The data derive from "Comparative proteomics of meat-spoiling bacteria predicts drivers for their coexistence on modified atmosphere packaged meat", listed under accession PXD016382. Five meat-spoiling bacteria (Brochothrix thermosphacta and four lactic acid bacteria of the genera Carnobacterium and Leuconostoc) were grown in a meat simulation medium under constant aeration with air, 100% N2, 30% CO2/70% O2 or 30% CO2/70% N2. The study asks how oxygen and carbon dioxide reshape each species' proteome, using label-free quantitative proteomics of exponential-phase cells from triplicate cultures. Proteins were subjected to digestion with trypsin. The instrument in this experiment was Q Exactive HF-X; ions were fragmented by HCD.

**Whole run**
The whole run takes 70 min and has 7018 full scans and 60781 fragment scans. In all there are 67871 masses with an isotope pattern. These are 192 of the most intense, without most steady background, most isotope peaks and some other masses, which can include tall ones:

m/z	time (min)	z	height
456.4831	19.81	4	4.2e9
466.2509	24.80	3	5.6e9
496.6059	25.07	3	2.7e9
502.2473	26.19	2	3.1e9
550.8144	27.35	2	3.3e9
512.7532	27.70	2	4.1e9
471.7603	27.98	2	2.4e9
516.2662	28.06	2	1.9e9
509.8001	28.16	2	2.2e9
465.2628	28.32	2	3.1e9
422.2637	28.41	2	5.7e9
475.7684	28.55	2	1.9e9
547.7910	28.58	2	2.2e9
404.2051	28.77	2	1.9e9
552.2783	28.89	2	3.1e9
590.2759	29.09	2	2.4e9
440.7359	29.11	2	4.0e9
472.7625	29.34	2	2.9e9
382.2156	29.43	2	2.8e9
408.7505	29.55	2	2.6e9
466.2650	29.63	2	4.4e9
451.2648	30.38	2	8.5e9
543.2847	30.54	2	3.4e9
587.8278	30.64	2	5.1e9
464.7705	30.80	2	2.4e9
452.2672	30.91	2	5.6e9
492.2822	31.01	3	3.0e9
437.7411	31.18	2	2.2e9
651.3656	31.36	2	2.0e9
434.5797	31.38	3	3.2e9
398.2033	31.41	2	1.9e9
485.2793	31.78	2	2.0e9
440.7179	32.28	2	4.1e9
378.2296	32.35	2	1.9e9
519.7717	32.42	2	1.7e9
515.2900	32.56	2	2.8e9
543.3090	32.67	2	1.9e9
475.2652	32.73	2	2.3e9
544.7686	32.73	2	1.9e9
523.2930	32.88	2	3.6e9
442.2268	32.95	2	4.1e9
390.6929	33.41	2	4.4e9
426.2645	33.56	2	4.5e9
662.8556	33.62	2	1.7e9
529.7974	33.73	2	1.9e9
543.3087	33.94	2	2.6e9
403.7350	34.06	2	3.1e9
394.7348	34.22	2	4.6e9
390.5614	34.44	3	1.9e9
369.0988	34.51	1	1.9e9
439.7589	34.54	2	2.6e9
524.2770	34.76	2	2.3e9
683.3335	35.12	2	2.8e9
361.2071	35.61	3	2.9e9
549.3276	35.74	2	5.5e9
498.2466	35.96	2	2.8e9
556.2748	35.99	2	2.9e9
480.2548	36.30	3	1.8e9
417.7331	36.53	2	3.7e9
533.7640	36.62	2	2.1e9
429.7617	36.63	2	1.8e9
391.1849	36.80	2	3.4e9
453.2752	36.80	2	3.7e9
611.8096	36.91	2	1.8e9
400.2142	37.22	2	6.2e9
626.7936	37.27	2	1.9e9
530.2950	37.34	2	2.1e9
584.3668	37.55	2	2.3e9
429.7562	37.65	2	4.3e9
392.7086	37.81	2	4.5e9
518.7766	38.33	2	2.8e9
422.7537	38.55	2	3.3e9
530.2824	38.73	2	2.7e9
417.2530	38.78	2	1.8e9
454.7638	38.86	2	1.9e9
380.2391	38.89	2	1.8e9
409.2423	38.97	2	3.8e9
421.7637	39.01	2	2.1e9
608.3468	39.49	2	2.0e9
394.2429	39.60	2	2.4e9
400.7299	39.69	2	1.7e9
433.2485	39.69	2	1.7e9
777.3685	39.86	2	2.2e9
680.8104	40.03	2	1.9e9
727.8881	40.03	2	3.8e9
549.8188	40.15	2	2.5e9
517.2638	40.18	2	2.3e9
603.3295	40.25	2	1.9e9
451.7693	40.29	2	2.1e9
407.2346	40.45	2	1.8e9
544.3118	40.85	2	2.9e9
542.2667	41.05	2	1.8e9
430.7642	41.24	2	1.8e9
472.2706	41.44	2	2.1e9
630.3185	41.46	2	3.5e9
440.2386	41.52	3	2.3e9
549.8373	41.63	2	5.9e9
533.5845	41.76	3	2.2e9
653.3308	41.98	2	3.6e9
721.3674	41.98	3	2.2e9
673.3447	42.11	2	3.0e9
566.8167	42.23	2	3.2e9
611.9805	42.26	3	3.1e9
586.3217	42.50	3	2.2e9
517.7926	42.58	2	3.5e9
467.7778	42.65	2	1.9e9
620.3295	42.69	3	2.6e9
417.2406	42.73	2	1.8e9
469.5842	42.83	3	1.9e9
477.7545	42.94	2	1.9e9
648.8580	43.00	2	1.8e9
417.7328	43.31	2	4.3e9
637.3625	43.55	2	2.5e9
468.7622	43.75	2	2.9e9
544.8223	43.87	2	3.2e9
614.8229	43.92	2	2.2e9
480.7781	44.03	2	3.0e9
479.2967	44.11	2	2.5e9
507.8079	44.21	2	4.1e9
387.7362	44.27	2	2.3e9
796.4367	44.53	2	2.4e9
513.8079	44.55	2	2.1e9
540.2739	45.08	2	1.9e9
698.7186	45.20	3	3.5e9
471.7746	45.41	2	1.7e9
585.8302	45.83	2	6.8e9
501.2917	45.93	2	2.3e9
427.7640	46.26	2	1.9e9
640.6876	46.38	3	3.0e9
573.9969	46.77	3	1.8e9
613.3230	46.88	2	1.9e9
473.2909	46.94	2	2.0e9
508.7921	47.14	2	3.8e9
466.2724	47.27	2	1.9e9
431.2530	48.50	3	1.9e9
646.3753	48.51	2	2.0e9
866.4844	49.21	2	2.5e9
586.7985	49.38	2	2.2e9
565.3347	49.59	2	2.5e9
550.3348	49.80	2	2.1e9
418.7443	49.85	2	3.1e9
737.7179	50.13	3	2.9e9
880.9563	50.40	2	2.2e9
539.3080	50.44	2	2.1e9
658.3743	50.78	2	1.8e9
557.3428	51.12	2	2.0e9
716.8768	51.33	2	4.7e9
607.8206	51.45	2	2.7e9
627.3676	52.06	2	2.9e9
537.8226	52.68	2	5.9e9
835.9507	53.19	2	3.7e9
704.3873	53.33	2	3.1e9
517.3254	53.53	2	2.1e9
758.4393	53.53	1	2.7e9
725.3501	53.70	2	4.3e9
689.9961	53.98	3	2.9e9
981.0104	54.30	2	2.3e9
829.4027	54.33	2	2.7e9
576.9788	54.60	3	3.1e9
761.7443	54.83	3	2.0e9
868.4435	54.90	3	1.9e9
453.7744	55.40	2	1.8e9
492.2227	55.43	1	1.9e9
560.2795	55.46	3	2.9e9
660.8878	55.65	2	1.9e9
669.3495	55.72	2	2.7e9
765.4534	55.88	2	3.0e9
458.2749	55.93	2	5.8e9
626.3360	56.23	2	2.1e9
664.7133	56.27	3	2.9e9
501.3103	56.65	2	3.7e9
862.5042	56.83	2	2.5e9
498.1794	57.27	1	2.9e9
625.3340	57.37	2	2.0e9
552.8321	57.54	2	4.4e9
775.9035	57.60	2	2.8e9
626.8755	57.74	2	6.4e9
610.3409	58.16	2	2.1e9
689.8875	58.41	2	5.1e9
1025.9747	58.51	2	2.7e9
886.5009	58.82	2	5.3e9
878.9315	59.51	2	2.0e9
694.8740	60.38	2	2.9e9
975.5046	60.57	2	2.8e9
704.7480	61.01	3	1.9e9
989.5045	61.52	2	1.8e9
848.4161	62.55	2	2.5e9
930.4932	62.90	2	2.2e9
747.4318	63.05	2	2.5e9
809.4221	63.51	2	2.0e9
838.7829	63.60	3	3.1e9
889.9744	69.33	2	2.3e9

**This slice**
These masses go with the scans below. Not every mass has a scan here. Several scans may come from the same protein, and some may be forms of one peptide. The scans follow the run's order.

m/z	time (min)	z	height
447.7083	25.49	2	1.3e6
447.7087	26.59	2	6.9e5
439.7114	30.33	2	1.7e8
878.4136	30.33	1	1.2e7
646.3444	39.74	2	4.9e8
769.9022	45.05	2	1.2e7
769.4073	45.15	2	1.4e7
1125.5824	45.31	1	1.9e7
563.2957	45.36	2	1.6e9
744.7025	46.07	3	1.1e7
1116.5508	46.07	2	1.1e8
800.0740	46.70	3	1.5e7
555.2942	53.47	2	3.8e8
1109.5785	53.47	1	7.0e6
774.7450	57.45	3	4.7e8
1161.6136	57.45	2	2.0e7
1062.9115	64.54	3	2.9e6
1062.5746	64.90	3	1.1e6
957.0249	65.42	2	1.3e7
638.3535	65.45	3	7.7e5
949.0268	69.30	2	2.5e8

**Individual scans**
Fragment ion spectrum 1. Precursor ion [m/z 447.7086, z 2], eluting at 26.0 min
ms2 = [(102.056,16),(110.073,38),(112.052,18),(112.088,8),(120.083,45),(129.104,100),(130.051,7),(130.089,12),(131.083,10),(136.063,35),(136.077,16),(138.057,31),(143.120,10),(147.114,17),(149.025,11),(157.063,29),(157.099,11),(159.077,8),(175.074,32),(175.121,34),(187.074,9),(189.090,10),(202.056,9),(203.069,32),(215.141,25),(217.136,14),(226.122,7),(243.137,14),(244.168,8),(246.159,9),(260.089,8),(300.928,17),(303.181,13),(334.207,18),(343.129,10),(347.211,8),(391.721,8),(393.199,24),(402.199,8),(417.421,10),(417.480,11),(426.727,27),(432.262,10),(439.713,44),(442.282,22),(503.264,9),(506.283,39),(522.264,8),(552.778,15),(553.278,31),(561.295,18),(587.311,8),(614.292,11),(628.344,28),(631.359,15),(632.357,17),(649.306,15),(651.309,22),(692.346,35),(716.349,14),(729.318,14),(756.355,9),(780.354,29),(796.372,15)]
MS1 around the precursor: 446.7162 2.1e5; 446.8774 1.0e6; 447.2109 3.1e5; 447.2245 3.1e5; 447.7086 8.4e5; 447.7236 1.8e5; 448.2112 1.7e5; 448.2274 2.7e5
Assigned peaks:
mz,ion
102.056,Imm-E
112.088,Imm-R-NH3
175.074,a_2
175.121,y_1
203.069,b_2
246.159,y_2
260.089,b_3
393.199,y_3
442.282,y_4-CH4SO
506.283,y_4
692.346,y_6
Match: SDGELM[Oxidation]AR [moderate]; alternatively SDGELMSR [very weak]
The fragments do not clearly separate these candidates.

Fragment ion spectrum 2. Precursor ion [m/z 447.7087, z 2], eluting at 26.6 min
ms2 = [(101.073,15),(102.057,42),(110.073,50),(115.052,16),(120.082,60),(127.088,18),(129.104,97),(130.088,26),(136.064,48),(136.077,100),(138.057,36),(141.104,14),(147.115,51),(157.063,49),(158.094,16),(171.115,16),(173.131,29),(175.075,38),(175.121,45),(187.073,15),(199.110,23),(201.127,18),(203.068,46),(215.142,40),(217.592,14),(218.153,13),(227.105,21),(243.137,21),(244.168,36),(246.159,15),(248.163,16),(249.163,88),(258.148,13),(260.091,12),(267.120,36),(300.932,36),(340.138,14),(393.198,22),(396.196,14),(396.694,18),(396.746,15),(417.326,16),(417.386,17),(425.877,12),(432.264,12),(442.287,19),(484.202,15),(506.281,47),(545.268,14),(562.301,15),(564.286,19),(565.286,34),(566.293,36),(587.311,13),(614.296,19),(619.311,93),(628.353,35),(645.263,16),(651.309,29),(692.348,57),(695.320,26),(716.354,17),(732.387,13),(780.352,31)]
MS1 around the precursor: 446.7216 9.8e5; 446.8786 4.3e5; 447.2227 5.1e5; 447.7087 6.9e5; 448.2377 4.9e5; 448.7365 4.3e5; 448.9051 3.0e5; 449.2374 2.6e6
Assigned peaks:
mz,ion
102.057,Imm-E
158.094,y_1-NH3
175.075,a_2
175.121,y_1
203.068,b_2
246.159,y_2
260.091,b_3
393.198,y_3
506.281,y_4
628.353,y_6-CH4SO
692.348,y_6
Match: SDGELM[Oxidation]AR [moderate]; alternatively SDGELMSR [very weak]
The fragments do not clearly separate these candidates.

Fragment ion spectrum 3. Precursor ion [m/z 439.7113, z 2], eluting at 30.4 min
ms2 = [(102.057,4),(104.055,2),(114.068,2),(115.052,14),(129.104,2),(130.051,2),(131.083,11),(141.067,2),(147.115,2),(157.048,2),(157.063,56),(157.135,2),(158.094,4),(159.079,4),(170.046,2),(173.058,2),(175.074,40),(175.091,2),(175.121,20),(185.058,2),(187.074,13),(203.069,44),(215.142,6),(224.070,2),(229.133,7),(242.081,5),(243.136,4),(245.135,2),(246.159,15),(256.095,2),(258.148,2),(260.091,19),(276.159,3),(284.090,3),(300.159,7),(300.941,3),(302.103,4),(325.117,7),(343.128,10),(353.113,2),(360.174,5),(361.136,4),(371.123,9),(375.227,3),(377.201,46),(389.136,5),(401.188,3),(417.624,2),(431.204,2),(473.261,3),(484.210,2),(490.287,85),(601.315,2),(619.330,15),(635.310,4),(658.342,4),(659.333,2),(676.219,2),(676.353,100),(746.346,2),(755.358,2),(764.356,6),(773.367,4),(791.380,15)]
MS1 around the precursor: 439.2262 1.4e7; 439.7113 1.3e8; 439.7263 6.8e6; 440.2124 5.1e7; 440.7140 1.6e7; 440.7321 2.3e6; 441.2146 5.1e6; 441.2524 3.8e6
Assigned peaks:
mz,ion
102.057,Imm-E
104.055,Imm-M
158.094,y_1-NH3
159.079,internal-GE-CO
173.058,internal-DG
175.074,a_2
175.121,y_1
185.058,b_2-H2O
187.074,internal-GE
203.069,b_2
215.142,internal-EL-CO
229.133,y_2-NH3
242.081,b_3-H2O
243.136,internal-EL
245.135,internal-LM
246.159,y_2
260.091,b_3
284.090,internal-DGE-H2O
300.159,internal-GEL
302.103,internal-DGE
360.174,y_3-NH3
371.123,b_4-H2O
377.201,y_3
389.136,b_4
431.204,internal-GELM
473.261,y_4-NH3
484.210,b_5-H2O
490.287,y_4
601.315,y_5-H2O
619.330,y_5
658.342,y_6-H2O
659.333,y_6-NH3
676.353,y_6
773.367,y_7-H2O
791.380,y_7
Match: SDGELMAR [very strong]

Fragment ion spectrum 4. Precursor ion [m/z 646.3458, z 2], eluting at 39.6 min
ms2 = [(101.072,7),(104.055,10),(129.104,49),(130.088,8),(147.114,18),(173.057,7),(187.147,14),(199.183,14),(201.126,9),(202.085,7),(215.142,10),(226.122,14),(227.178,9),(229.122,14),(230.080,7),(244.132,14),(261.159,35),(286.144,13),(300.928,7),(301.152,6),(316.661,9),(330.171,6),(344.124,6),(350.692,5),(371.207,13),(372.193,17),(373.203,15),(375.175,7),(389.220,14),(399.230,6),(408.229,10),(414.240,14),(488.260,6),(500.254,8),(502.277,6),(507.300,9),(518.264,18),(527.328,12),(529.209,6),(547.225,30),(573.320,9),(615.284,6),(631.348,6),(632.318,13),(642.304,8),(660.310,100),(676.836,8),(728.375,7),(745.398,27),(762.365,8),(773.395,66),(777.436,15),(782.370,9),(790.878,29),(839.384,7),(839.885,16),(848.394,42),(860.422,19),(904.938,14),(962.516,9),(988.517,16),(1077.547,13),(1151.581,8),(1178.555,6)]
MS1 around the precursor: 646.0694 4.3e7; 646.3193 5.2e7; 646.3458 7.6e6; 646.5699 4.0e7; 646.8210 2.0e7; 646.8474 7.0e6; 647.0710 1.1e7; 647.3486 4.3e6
Assigned peaks:
mz,ion
101.072,Imm-Q
129.104,y_1-H2O
130.088,y_1-NH3
147.114,y_1
187.147,a_2
215.142,b_2
330.171,b_3
389.220,y_7++
408.229,y_3
507.300,y_4
777.436,y_7
962.516,y_9
1077.547,y_10
Match: LTDGQGNVVNFK [strong]
Apparently also in the isolation window: MDKGDIIIDGGNSNYKDNLEQNK [z=4] - y_2 261.159, b_3 375.175, y_4 518.264, b_5 547.225, y_5 631.348, b_6 660.310, y_6 745.398, b_7 773.395, y_7 860.422, y_8 988.517, y_9 1151.581

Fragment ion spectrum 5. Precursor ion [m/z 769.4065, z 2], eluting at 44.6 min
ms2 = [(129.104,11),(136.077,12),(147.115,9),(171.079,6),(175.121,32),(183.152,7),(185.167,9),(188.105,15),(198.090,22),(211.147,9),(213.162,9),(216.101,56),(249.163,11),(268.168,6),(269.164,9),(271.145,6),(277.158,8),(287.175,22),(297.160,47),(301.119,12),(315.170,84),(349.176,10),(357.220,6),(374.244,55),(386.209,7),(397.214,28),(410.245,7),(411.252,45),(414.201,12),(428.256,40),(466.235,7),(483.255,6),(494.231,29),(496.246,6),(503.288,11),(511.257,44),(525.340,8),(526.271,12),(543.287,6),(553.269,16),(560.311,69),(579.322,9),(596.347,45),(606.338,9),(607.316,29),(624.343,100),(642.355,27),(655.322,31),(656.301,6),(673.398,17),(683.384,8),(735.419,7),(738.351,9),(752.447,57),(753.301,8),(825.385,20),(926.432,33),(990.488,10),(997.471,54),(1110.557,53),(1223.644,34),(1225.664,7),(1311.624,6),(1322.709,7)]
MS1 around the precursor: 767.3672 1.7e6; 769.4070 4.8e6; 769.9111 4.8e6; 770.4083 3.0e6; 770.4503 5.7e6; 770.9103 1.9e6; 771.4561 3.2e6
Assigned peaks:
mz,ion
129.104,y_1-H2O
147.115,y_1
188.105,a_2
198.090,b_2-H2O
216.101,b_2
287.175,a_3
297.160,b_3-H2O
315.170,b_3
349.176,y_3
410.245,b_4-H2O
428.256,b_4
496.246,y_4
553.269,y_5
738.351,y_7
825.385,y_8
926.432,y_9
997.471,y_10
1110.557,y_11
1223.644,y_12
1322.709,y_13
Match: NTVIIATSNAGFSDK [very strong]

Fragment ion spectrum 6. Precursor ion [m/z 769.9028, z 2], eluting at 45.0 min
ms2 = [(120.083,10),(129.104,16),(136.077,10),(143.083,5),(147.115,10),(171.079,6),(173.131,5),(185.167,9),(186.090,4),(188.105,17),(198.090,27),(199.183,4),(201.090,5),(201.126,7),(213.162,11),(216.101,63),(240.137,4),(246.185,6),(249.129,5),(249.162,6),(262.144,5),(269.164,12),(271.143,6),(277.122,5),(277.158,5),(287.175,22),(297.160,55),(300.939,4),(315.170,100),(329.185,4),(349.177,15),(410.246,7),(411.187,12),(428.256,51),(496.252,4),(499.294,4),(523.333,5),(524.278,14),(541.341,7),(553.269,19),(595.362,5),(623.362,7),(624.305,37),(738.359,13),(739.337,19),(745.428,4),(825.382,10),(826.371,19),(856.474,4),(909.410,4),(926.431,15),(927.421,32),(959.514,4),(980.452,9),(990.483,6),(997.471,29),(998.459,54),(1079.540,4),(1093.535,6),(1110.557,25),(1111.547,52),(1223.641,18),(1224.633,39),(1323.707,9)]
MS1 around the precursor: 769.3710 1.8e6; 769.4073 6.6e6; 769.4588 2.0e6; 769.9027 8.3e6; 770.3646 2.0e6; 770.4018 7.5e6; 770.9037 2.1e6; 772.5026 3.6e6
Relative to scan 5, the neutral mass is about 0.99 Da heavier. Shared peaks include that scan's b_2, b_3, b_4, y_1, y_3, y_4 and y_5. Shifted by that mass: that scan's y_7 to 739.337, y_8 to 826.371, y_9 to 927.421, y_10 to 998.459, y_11 to 1111.547.
Assigned peaks:
mz,ion
120.083,Imm-F
129.104,y_1-H2O
147.115,y_1
173.131,internal-TV-CO
185.167,internal-VI-CO
188.105,a_2
198.090,b_2-H2O
201.126,internal-TV
213.162,internal-VI
216.101,b_2
262.144,y_2
287.175,a_3
297.160,b_3-H2O
315.170,b_3
349.177,y_3
410.246,b_4-H2O
428.256,b_4
496.252,y_4
523.333,b_5-H2O
541.341,b_5
553.269,y_5
624.305,y_6
739.337,y_7
826.371,y_8
909.410,y_9-H2O
927.421,y_9
980.452,y_10-H2O
998.459,y_10
1093.535,y_11-H2O
1111.547,y_11
1224.633,y_12
1323.707,y_13
Match: NTVIIATSN[Deamidated]AGFSDK [very strong]

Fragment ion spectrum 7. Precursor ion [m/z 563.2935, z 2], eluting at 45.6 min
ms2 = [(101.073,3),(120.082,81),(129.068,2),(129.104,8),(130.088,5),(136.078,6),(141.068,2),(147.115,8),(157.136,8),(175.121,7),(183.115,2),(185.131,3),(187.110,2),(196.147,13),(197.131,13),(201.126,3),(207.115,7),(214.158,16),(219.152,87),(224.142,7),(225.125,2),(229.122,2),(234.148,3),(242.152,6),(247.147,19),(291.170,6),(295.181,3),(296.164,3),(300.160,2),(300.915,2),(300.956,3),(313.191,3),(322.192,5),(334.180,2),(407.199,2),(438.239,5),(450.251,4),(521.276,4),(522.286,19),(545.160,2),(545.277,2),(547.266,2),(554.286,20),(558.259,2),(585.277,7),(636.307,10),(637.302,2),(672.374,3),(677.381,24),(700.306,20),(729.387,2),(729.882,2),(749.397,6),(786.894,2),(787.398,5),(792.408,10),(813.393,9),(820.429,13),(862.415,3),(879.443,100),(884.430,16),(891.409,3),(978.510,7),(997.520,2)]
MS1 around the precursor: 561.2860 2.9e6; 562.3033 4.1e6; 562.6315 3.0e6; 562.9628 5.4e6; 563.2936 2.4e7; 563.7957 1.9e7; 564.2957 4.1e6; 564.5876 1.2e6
Assigned peaks:
mz,ion
101.073,a_1
120.082,Imm-F
129.104,y_1-H2O
130.088,y_1-NH3
147.115,y_1
214.158,a_2
224.142,b_2-H2O
225.125,b_2-NH3
234.148,y_2
242.152,b_2
291.170,y_3
295.181,b_3-H2O
296.164,b_3-NH3
300.160,internal-ALD
313.191,b_3
407.199,y_7++
438.239,y_4
521.276,y_5-CH4SO
554.286,prec-H2O++
585.277,y_5
636.307,y_6-CH4SO
700.306,y_6
749.397,y_7-CH4SO
813.393,y_7
820.429,y_8-CH4SO
884.430,y_8
997.520,y_9
Match: QLALDM[Oxidation]FGSK [very strong]
Apparently also in the isolation window: FVSDLNQFR [z=2] - y_1 175.121, b_2 247.147, y_2 322.192, b_3 334.180, y_3 450.251, y_5 677.381, y_6 792.408, y_7 879.443, y_8 978.510

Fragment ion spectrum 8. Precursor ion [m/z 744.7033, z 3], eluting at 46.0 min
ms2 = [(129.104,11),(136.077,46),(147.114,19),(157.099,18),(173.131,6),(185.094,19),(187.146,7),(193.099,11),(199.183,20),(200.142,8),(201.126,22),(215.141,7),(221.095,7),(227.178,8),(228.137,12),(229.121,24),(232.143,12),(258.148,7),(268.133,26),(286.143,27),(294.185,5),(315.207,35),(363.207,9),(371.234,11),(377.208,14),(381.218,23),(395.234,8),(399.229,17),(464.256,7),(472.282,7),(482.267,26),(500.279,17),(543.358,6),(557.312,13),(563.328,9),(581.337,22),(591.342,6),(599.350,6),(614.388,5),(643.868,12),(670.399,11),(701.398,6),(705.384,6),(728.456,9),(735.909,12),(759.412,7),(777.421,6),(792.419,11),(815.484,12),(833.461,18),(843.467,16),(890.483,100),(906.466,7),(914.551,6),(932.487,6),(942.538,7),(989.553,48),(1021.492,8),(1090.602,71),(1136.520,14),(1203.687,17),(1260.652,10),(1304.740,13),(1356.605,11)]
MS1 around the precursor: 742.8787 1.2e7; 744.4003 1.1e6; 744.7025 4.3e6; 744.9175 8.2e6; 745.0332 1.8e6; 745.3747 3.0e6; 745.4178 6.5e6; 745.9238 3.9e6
Assigned peaks:
mz,ion
129.104,y_1-H2O
136.077,Imm-Y
147.114,y_1
199.183,a_2
227.178,b_2
258.148,y_2-H2O
377.208,y_3
472.282,y_4-H2O
591.342,y_5
705.384,y_6
759.412,b_8-H2O
777.421,b_8
792.419,y_7
906.466,y_8
1021.492,y_9
1136.520,y_10
1356.605,y_12
Match: LIGTTAGYVGYDDNSNTLTEK [very strong]
Apparently also in the isolation window: SPTLTVGYLNQPAK [z=2] - b_2 185.094, b_3 286.143, y_3 315.207, b_4 399.229, b_5 500.279, y_5 557.312, b_6 599.350, y_6 670.399, y_7 833.461, y_8 890.483, y_9 989.553, y_10 1090.602, y_11 1203.687, y_12 1304.740

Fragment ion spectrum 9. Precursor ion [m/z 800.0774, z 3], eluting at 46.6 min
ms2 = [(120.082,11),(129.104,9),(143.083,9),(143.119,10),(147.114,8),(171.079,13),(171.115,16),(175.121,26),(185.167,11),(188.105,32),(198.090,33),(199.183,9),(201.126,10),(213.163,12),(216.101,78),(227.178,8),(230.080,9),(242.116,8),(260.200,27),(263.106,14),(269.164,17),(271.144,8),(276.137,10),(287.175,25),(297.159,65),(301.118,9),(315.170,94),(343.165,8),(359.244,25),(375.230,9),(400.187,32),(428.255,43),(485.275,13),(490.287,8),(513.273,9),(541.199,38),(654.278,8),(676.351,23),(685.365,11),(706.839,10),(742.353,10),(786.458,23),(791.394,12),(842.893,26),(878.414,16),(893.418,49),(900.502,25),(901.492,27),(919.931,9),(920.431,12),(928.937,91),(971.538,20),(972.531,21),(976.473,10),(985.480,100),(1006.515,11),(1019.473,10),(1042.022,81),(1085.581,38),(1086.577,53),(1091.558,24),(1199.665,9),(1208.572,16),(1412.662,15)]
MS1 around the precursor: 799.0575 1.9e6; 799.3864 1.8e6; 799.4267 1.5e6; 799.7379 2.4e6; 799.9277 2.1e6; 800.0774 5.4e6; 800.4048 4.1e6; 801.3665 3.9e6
Assigned peaks:
mz,ion
120.082,Imm-F
175.121,y_1
185.167,internal-VI-CO
188.105,a_2
198.090,b_2-H2O
199.183,internal-II-CO
201.126,internal-TV
213.163,internal-VI
216.101,b_2
227.178,internal-II
276.137,internal-AGF
287.175,a_3
297.159,b_3-H2O
315.170,b_3
428.255,b_4
490.287,y_4
676.351,y_6
706.839,y_13++
742.353,y_14++
842.893,y_16++
878.414,y_8
893.418,y_17++
919.931,y_18-H2O++
920.431,y_18-NH3++
928.937,y_18++
976.473,y_19-H2O++
985.480,y_19++
1006.515,y_9
1042.022,y_20++
1091.558,y_21++
1208.572,y_11
1412.662,y_13
Match: NTVIIATSNAGFSDKSDGELMAR selected as M+1 [very strong]

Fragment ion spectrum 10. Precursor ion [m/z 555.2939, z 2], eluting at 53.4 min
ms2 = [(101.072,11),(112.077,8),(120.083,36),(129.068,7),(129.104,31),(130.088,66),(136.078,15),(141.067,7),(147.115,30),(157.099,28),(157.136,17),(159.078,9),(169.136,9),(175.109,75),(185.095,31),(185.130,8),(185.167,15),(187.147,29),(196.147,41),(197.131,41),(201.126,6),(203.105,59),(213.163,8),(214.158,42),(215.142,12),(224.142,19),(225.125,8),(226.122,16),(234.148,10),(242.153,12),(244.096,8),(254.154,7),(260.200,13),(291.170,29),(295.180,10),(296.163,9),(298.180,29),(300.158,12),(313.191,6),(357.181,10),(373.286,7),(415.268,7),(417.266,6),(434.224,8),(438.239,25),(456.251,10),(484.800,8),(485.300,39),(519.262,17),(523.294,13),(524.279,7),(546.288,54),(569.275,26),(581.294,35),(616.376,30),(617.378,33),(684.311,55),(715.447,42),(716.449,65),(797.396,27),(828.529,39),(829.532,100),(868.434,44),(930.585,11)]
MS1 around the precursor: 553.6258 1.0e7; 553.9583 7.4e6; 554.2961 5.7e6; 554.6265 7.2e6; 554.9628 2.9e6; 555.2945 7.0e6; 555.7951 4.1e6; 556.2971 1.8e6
Relative to scan 7, the neutral mass is about 16.00 Da lighter. Shared peaks include scan 7's b_2, b_3, y_1, y_2, y_3 and y_4. Moved by the same mass: that scan's y_6 to 684.311, y_7 to 797.396, y_8 to 868.434.
Assigned peaks:
mz,ion
101.072,a_1
120.083,Imm-F
129.104,y_1-H2O
130.088,y_1-NH3
147.115,y_1
214.158,a_2
224.142,b_2-H2O
225.125,b_2-NH3
234.148,y_2
242.153,b_2
291.170,y_3
295.180,b_3-H2O
296.163,b_3-NH3
300.158,internal-ALD
313.191,b_3
438.239,y_4
523.294,b_5-H2O
524.279,b_5-NH3
546.288,prec-H2O++
684.311,y_6
797.396,y_7
868.434,y_8
Match: QLALDMFGSK [very strong]

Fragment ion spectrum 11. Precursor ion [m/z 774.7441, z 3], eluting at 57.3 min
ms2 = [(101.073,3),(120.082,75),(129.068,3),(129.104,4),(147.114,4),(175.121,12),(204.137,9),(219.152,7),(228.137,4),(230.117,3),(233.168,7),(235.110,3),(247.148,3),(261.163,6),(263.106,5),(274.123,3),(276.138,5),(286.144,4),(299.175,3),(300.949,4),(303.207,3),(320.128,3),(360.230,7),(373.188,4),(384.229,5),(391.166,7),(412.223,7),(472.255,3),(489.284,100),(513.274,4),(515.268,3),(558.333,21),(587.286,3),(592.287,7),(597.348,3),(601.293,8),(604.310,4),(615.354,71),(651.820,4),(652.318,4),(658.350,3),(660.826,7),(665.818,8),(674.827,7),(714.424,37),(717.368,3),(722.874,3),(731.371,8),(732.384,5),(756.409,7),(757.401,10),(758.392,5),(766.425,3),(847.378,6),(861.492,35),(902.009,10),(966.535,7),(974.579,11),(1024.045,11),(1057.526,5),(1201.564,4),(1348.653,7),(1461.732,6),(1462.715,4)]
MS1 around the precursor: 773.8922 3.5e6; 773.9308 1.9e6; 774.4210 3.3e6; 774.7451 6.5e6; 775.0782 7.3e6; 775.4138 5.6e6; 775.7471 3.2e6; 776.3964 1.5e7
Assigned peaks:
mz,ion
101.073,a_2
120.082,Imm-F
129.068,b_2
129.104,y_1-H2O
147.114,y_1
204.137,y_2
219.152,internal-FV-CO
233.168,internal-FL-CO
235.110,internal-SF
247.148,internal-FV
261.163,internal-FL
263.106,internal-FD
276.138,b_3
299.175,y_7-H2O++
303.207,y_3
320.128,internal-GFD
360.230,y_4
391.166,b_4
412.223,internal-PTGVG
558.333,y_6
592.287,b_12-H2O++
597.348,y_7-H2O
601.293,b_12++
615.354,y_7
665.818,b_13-H2O++
674.827,b_13++
714.424,y_8
731.371,b_14++
847.378,b_8
861.492,y_9
902.009,y_18++
966.535,y_19++
974.579,y_10
1024.045,y_20++
1057.526,b_10
1201.564,b_12
1348.653,b_13
1461.732,b_14
Match: AGFDEGNRPIGSFLFVGPTGVGK [very strong]

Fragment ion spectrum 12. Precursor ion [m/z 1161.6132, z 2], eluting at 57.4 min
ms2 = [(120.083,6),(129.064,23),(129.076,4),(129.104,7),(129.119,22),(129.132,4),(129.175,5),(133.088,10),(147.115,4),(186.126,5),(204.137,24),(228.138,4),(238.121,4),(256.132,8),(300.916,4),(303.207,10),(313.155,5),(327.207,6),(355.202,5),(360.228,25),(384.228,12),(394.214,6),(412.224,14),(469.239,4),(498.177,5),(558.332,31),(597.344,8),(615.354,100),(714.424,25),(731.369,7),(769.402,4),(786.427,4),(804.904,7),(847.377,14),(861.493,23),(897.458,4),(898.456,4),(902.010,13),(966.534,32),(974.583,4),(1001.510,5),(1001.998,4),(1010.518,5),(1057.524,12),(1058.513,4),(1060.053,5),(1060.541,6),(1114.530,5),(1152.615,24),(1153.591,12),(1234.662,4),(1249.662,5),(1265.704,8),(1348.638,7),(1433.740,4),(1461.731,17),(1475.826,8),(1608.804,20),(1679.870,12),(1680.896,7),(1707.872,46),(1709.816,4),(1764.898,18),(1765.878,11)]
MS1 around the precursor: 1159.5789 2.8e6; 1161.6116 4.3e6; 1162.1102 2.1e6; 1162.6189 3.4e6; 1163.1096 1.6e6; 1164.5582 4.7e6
Same neutral mass as scan 11, at another charge and at about the same time. Shared peaks include scan 11's y_4, y_6, y_7, y_8, y_9, y_10, y_18++ and y_19++.
Assigned peaks:
mz,ion
120.083,Imm-F
129.104,y_1-H2O
147.115,y_1
186.126,y_2-H2O
204.137,y_2
238.121,internal-GPT-H2O
256.132,internal-GPT
303.207,y_3
313.155,internal-GPTG
355.202,internal-PIGS
360.228,y_4
412.224,internal-PTGVG
558.332,y_6
597.344,y_7-H2O
615.354,y_7
714.424,y_8
731.369,b_14++
804.904,b_15++
847.377,b_8
861.493,y_9
902.010,y_18++
966.534,y_19++
974.583,y_10
1001.510,b_20-H2O++
1001.998,b_20-NH3++
1010.518,b_20++
1057.524,b_10
1060.053,b_21++
1152.615,prec-H2O++
1265.704,y_13
1348.638,b_13
1433.740,a_14
1461.731,b_14
1608.804,b_15
1679.870,a_16
1707.872,b_16
1764.898,b_17
Match: AGFDEGNRPIGSFLFVGPTGVGK [very strong]

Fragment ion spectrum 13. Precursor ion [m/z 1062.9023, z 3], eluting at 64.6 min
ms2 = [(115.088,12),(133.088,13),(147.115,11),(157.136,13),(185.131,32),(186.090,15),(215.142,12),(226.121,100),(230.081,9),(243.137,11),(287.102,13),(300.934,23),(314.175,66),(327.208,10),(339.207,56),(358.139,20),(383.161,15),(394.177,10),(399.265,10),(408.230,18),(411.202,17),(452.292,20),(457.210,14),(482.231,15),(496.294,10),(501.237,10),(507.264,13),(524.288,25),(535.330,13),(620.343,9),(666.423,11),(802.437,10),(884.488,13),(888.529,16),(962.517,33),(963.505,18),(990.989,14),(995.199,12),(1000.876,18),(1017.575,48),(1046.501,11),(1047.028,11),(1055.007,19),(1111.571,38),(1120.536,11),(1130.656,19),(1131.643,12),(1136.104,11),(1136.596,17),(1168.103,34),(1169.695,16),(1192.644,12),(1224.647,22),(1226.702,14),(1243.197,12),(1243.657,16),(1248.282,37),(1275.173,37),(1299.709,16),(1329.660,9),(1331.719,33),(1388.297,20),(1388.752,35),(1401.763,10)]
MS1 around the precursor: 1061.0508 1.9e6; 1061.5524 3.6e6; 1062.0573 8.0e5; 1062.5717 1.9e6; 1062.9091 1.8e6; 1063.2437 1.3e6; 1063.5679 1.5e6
Assigned peaks:
mz,ion
147.115,y_1
186.090,b_2
339.207,internal-PQI
358.139,internal-DGQG
394.177,b_4-NH3
408.230,y_3
411.202,b_4
452.292,internal-PQIL
496.294,a_5
507.264,b_5-NH3
524.288,b_5
620.343,b_6-NH3
666.423,internal-PQILTL
962.517,y_9
990.989,y_18++
1000.876,y_27+++
1046.501,y_19-NH3++
1055.007,y_19++
1111.571,y_20++
1136.104,y_21-CH4SO++
1136.596,y_21-CH4SO++ iso1
1168.103,y_21++
1192.644,y_22-CH4SO++
1224.647,y_22++
1275.173,y_23++
1299.709,y_24-CH4SO++
1331.719,y_24++
Match: ANPQILTLLLQVM[Oxidation]DDGRLTDGQGNVVNFK selected as M+1 [strong]

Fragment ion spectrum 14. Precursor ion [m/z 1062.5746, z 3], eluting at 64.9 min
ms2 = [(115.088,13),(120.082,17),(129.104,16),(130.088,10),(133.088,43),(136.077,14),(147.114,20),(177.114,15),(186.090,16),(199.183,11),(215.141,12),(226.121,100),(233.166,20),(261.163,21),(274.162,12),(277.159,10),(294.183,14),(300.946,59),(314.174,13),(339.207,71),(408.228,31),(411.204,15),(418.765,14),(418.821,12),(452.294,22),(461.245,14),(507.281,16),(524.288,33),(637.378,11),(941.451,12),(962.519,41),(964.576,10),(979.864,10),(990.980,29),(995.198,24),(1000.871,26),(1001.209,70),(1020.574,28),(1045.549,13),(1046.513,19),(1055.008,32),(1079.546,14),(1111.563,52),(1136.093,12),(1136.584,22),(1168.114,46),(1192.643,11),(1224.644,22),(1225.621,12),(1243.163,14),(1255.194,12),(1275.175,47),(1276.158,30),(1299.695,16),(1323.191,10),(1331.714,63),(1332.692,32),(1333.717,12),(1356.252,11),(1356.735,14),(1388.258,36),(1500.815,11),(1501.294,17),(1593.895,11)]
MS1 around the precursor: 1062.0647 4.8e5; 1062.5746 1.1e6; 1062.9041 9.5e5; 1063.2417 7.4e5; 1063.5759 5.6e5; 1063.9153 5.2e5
Relative to scan 4, the neutral mass is about 1894.02 Da heavier. The peaks in common include scan 4's y_1, y_3 and y_9.
Assigned peaks:
mz,ion
120.082,Imm-F
129.104,y_1-H2O
130.088,y_1-NH3
147.114,y_1
186.090,b_2
277.159,y_2-NH3
294.183,y_2
339.207,internal-PQI
408.228,y_3
411.204,b_4
452.294,internal-PQIL
524.288,b_5
637.378,b_6
941.451,y_17++
962.519,y_9
990.980,y_18++
1000.871,y_27+++
1001.209,y_27+++ iso1
1046.513,y_19-NH3++
1055.008,y_19++
1111.563,y_20++
1168.114,y_21++
1192.643,y_22-CH4SO++
1224.644,y_22++
1243.163,y_23-CH4SO++
1275.175,y_23++
1323.191,y_24-NH3++
1331.714,y_24++
1356.252,y_25-CH4SO++
1388.258,y_25++
1500.815,y_27++
Match: ANPQILTLLLQVM[Oxidation]DDGRLTDGQGNVVNFK [strong]

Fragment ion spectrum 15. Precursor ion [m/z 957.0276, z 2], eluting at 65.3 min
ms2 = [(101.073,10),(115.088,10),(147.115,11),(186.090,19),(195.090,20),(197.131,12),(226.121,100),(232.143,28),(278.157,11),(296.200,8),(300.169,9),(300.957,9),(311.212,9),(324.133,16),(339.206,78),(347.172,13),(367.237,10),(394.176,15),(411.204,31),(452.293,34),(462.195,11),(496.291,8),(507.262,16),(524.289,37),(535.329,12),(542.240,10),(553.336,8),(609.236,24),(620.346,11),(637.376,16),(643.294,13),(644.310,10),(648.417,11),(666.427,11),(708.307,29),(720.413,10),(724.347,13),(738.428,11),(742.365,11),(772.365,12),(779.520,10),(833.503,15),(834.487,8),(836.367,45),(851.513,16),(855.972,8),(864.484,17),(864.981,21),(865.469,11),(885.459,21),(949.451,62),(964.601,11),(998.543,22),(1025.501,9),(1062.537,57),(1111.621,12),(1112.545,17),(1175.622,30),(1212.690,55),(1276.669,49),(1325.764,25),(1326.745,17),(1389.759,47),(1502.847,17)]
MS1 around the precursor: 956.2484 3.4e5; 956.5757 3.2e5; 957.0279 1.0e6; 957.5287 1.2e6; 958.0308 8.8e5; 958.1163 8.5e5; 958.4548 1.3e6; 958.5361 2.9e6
Relative to scan 14, this peptide measures about 1272.66 Da lighter. The peaks in common include that scan's b_2, b_4, b_5 and b_6. Moved by the same mass, divided by the ion's charge: scan 14's y_27++ to 864.484 (y_15++ here).
Assigned peaks:
mz,ion
101.073,Imm-Q
186.090,b_2
226.121,internal-PQ
232.143,y_2
339.206,internal-PQI
347.172,y_3
394.176,b_4-NH3
411.204,b_4
452.293,internal-PQIL
462.195,y_4
496.291,a_5
507.262,b_5-NH3
524.289,b_5
609.236,y_5
620.346,b_6-NH3
637.376,b_6
644.310,y_6-CH4SO
666.427,internal-PQILTL
708.307,y_6
720.413,b_7-H2O
738.428,b_7
772.365,y_7-CH4SO
833.503,b_8-H2O
834.487,b_8-NH3
836.367,y_7
851.513,b_8
855.972,y_15-NH3++
864.484,y_15++
864.981,y_15++ iso1
885.459,y_8-CH4SO
949.451,y_8
964.601,b_9
998.543,y_9-CH4SO
1062.537,y_9
1111.621,y_10-CH4SO
1175.622,y_10
1276.669,y_11
1325.764,y_12-CH4SO
1389.759,y_12
1502.847,y_13
Match: ANPQILTLLLQVM[Oxidation]DDGR [very strong]

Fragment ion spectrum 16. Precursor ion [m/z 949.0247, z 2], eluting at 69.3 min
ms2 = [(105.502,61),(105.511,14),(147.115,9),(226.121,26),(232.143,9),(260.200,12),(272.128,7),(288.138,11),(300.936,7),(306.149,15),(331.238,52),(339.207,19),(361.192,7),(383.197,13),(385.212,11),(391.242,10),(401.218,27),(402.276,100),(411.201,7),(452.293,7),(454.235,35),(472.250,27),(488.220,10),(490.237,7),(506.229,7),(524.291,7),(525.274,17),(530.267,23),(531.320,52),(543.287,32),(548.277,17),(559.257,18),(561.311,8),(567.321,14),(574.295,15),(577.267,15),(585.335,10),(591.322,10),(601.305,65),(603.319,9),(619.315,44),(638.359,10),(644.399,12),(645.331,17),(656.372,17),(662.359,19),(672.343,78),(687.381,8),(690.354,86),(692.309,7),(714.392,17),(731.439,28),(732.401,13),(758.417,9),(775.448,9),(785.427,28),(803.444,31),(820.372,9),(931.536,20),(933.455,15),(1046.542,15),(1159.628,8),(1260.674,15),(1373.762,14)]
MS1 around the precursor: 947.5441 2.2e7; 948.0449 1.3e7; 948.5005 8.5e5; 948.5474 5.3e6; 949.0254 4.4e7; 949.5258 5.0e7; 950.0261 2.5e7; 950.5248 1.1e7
Relative to scan 15, the neutral mass is about 16.01 Da lighter. The peaks in common include that scan's b_4, b_5 and y_2. Shifted by that mass: scan 15's y_6 to 692.309, y_7 to 820.372, y_8 to 933.455, y_9 to 1046.542, y_10 to 1159.628.
Assigned peaks:
mz,ion
232.143,y_2
411.201,b_4
524.291,b_5
687.381,y_12++
692.309,y_6
820.372,y_7
933.455,y_8
1046.542,y_9
1159.628,y_10
1260.674,y_11
1373.762,y_12
Match: ANPQILTLLLQVMDDGR [strong]

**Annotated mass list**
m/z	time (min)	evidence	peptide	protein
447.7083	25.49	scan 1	SDGELM[Oxidation]AR (uncertain)	ATP-dependent Clp protease ATP-binding subunit (A0AB35G192), if the peptide is right
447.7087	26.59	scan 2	SDGELM[Oxidation]AR (uncertain)	ATP-dependent Clp protease ATP-binding subunit (A0AB35G192), if the peptide is right
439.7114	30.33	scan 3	SDGELMAR	ATP-dependent Clp protease ATP-binding subunit (A0AB35G192)
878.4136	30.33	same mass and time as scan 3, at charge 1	SDGELMAR	ATP-dependent Clp protease ATP-binding subunit (A0AB35G192)
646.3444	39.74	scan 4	LTDGQGNVVNFK	ATP-dependent Clp protease ATP-binding subunit (A0AB35G192)
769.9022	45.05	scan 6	NTVIIATSN[Deamidated]AGFSDK	ATP-dependent Clp protease ATP-binding subunit (A0AB35G192)
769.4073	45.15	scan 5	NTVIIATSNAGFSDK	ATP-dependent Clp protease ATP-binding subunit (A0AB35G192)
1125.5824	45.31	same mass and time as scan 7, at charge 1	QLALDM[Oxidation]FGSK	ATP-dependent Clp protease ATP-binding subunit (A0AB35G192)
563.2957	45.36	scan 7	QLALDM[Oxidation]FGSK	ATP-dependent Clp protease ATP-binding subunit (A0AB35G192)
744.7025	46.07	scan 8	LIGTTAGYVGYDDNSNTLTEK	ATP-dependent Clp protease ATP-binding subunit (A0AB35G192)
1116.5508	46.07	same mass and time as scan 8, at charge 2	LIGTTAGYVGYDDNSNTLTEK	ATP-dependent Clp protease ATP-binding subunit (A0AB35G192)
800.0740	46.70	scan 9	NTVIIATSNAGFSDKSDGELMAR selected as M+1	ATP-dependent Clp protease ATP-binding subunit (A0AB35G192)
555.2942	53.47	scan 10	QLALDMFGSK	ATP-dependent Clp protease ATP-binding subunit (A0AB35G192)
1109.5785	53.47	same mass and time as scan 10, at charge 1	QLALDMFGSK	ATP-dependent Clp protease ATP-binding subunit (A0AB35G192)
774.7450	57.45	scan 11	AGFDEGNRPIGSFLFVGPTGVGK	ATP-dependent Clp protease ATP-binding subunit (A0AB35G192)
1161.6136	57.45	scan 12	AGFDEGNRPIGSFLFVGPTGVGK	ATP-dependent Clp protease ATP-binding subunit (A0AB35G192)
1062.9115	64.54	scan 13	ANPQILTLLLQVM[Oxidation]DDGRLTDGQGNVVNFK selected as M+1	ATP-dependent Clp protease ATP-binding subunit (A0AB35G192)
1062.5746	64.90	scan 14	ANPQILTLLLQVM[Oxidation]DDGRLTDGQGNVVNFK	ATP-dependent Clp protease ATP-binding subunit (A0AB35G192)
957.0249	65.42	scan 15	ANPQILTLLLQVM[Oxidation]DDGR	ATP-dependent Clp protease ATP-binding subunit (A0AB35G192)
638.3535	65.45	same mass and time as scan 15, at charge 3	ANPQILTLLLQVM[Oxidation]DDGR	ATP-dependent Clp protease ATP-binding subunit (A0AB35G192)
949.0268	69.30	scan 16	ANPQILTLLLQVMDDGR	ATP-dependent Clp protease ATP-binding subunit (A0AB35G192)

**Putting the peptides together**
- Scans 3, 4, 5, 6, 7, 8, 9, 10, 11, 12, 13, 14, 15 and 16: 9 peptides of ATP-dependent Clp protease ATP-binding subunit (KII88_08540, A0AB35G192). These scans cover residues 447-469, 475-484, 504-524 and 541-592 of its 707 residues. Scans 1 and 2 may belong here too.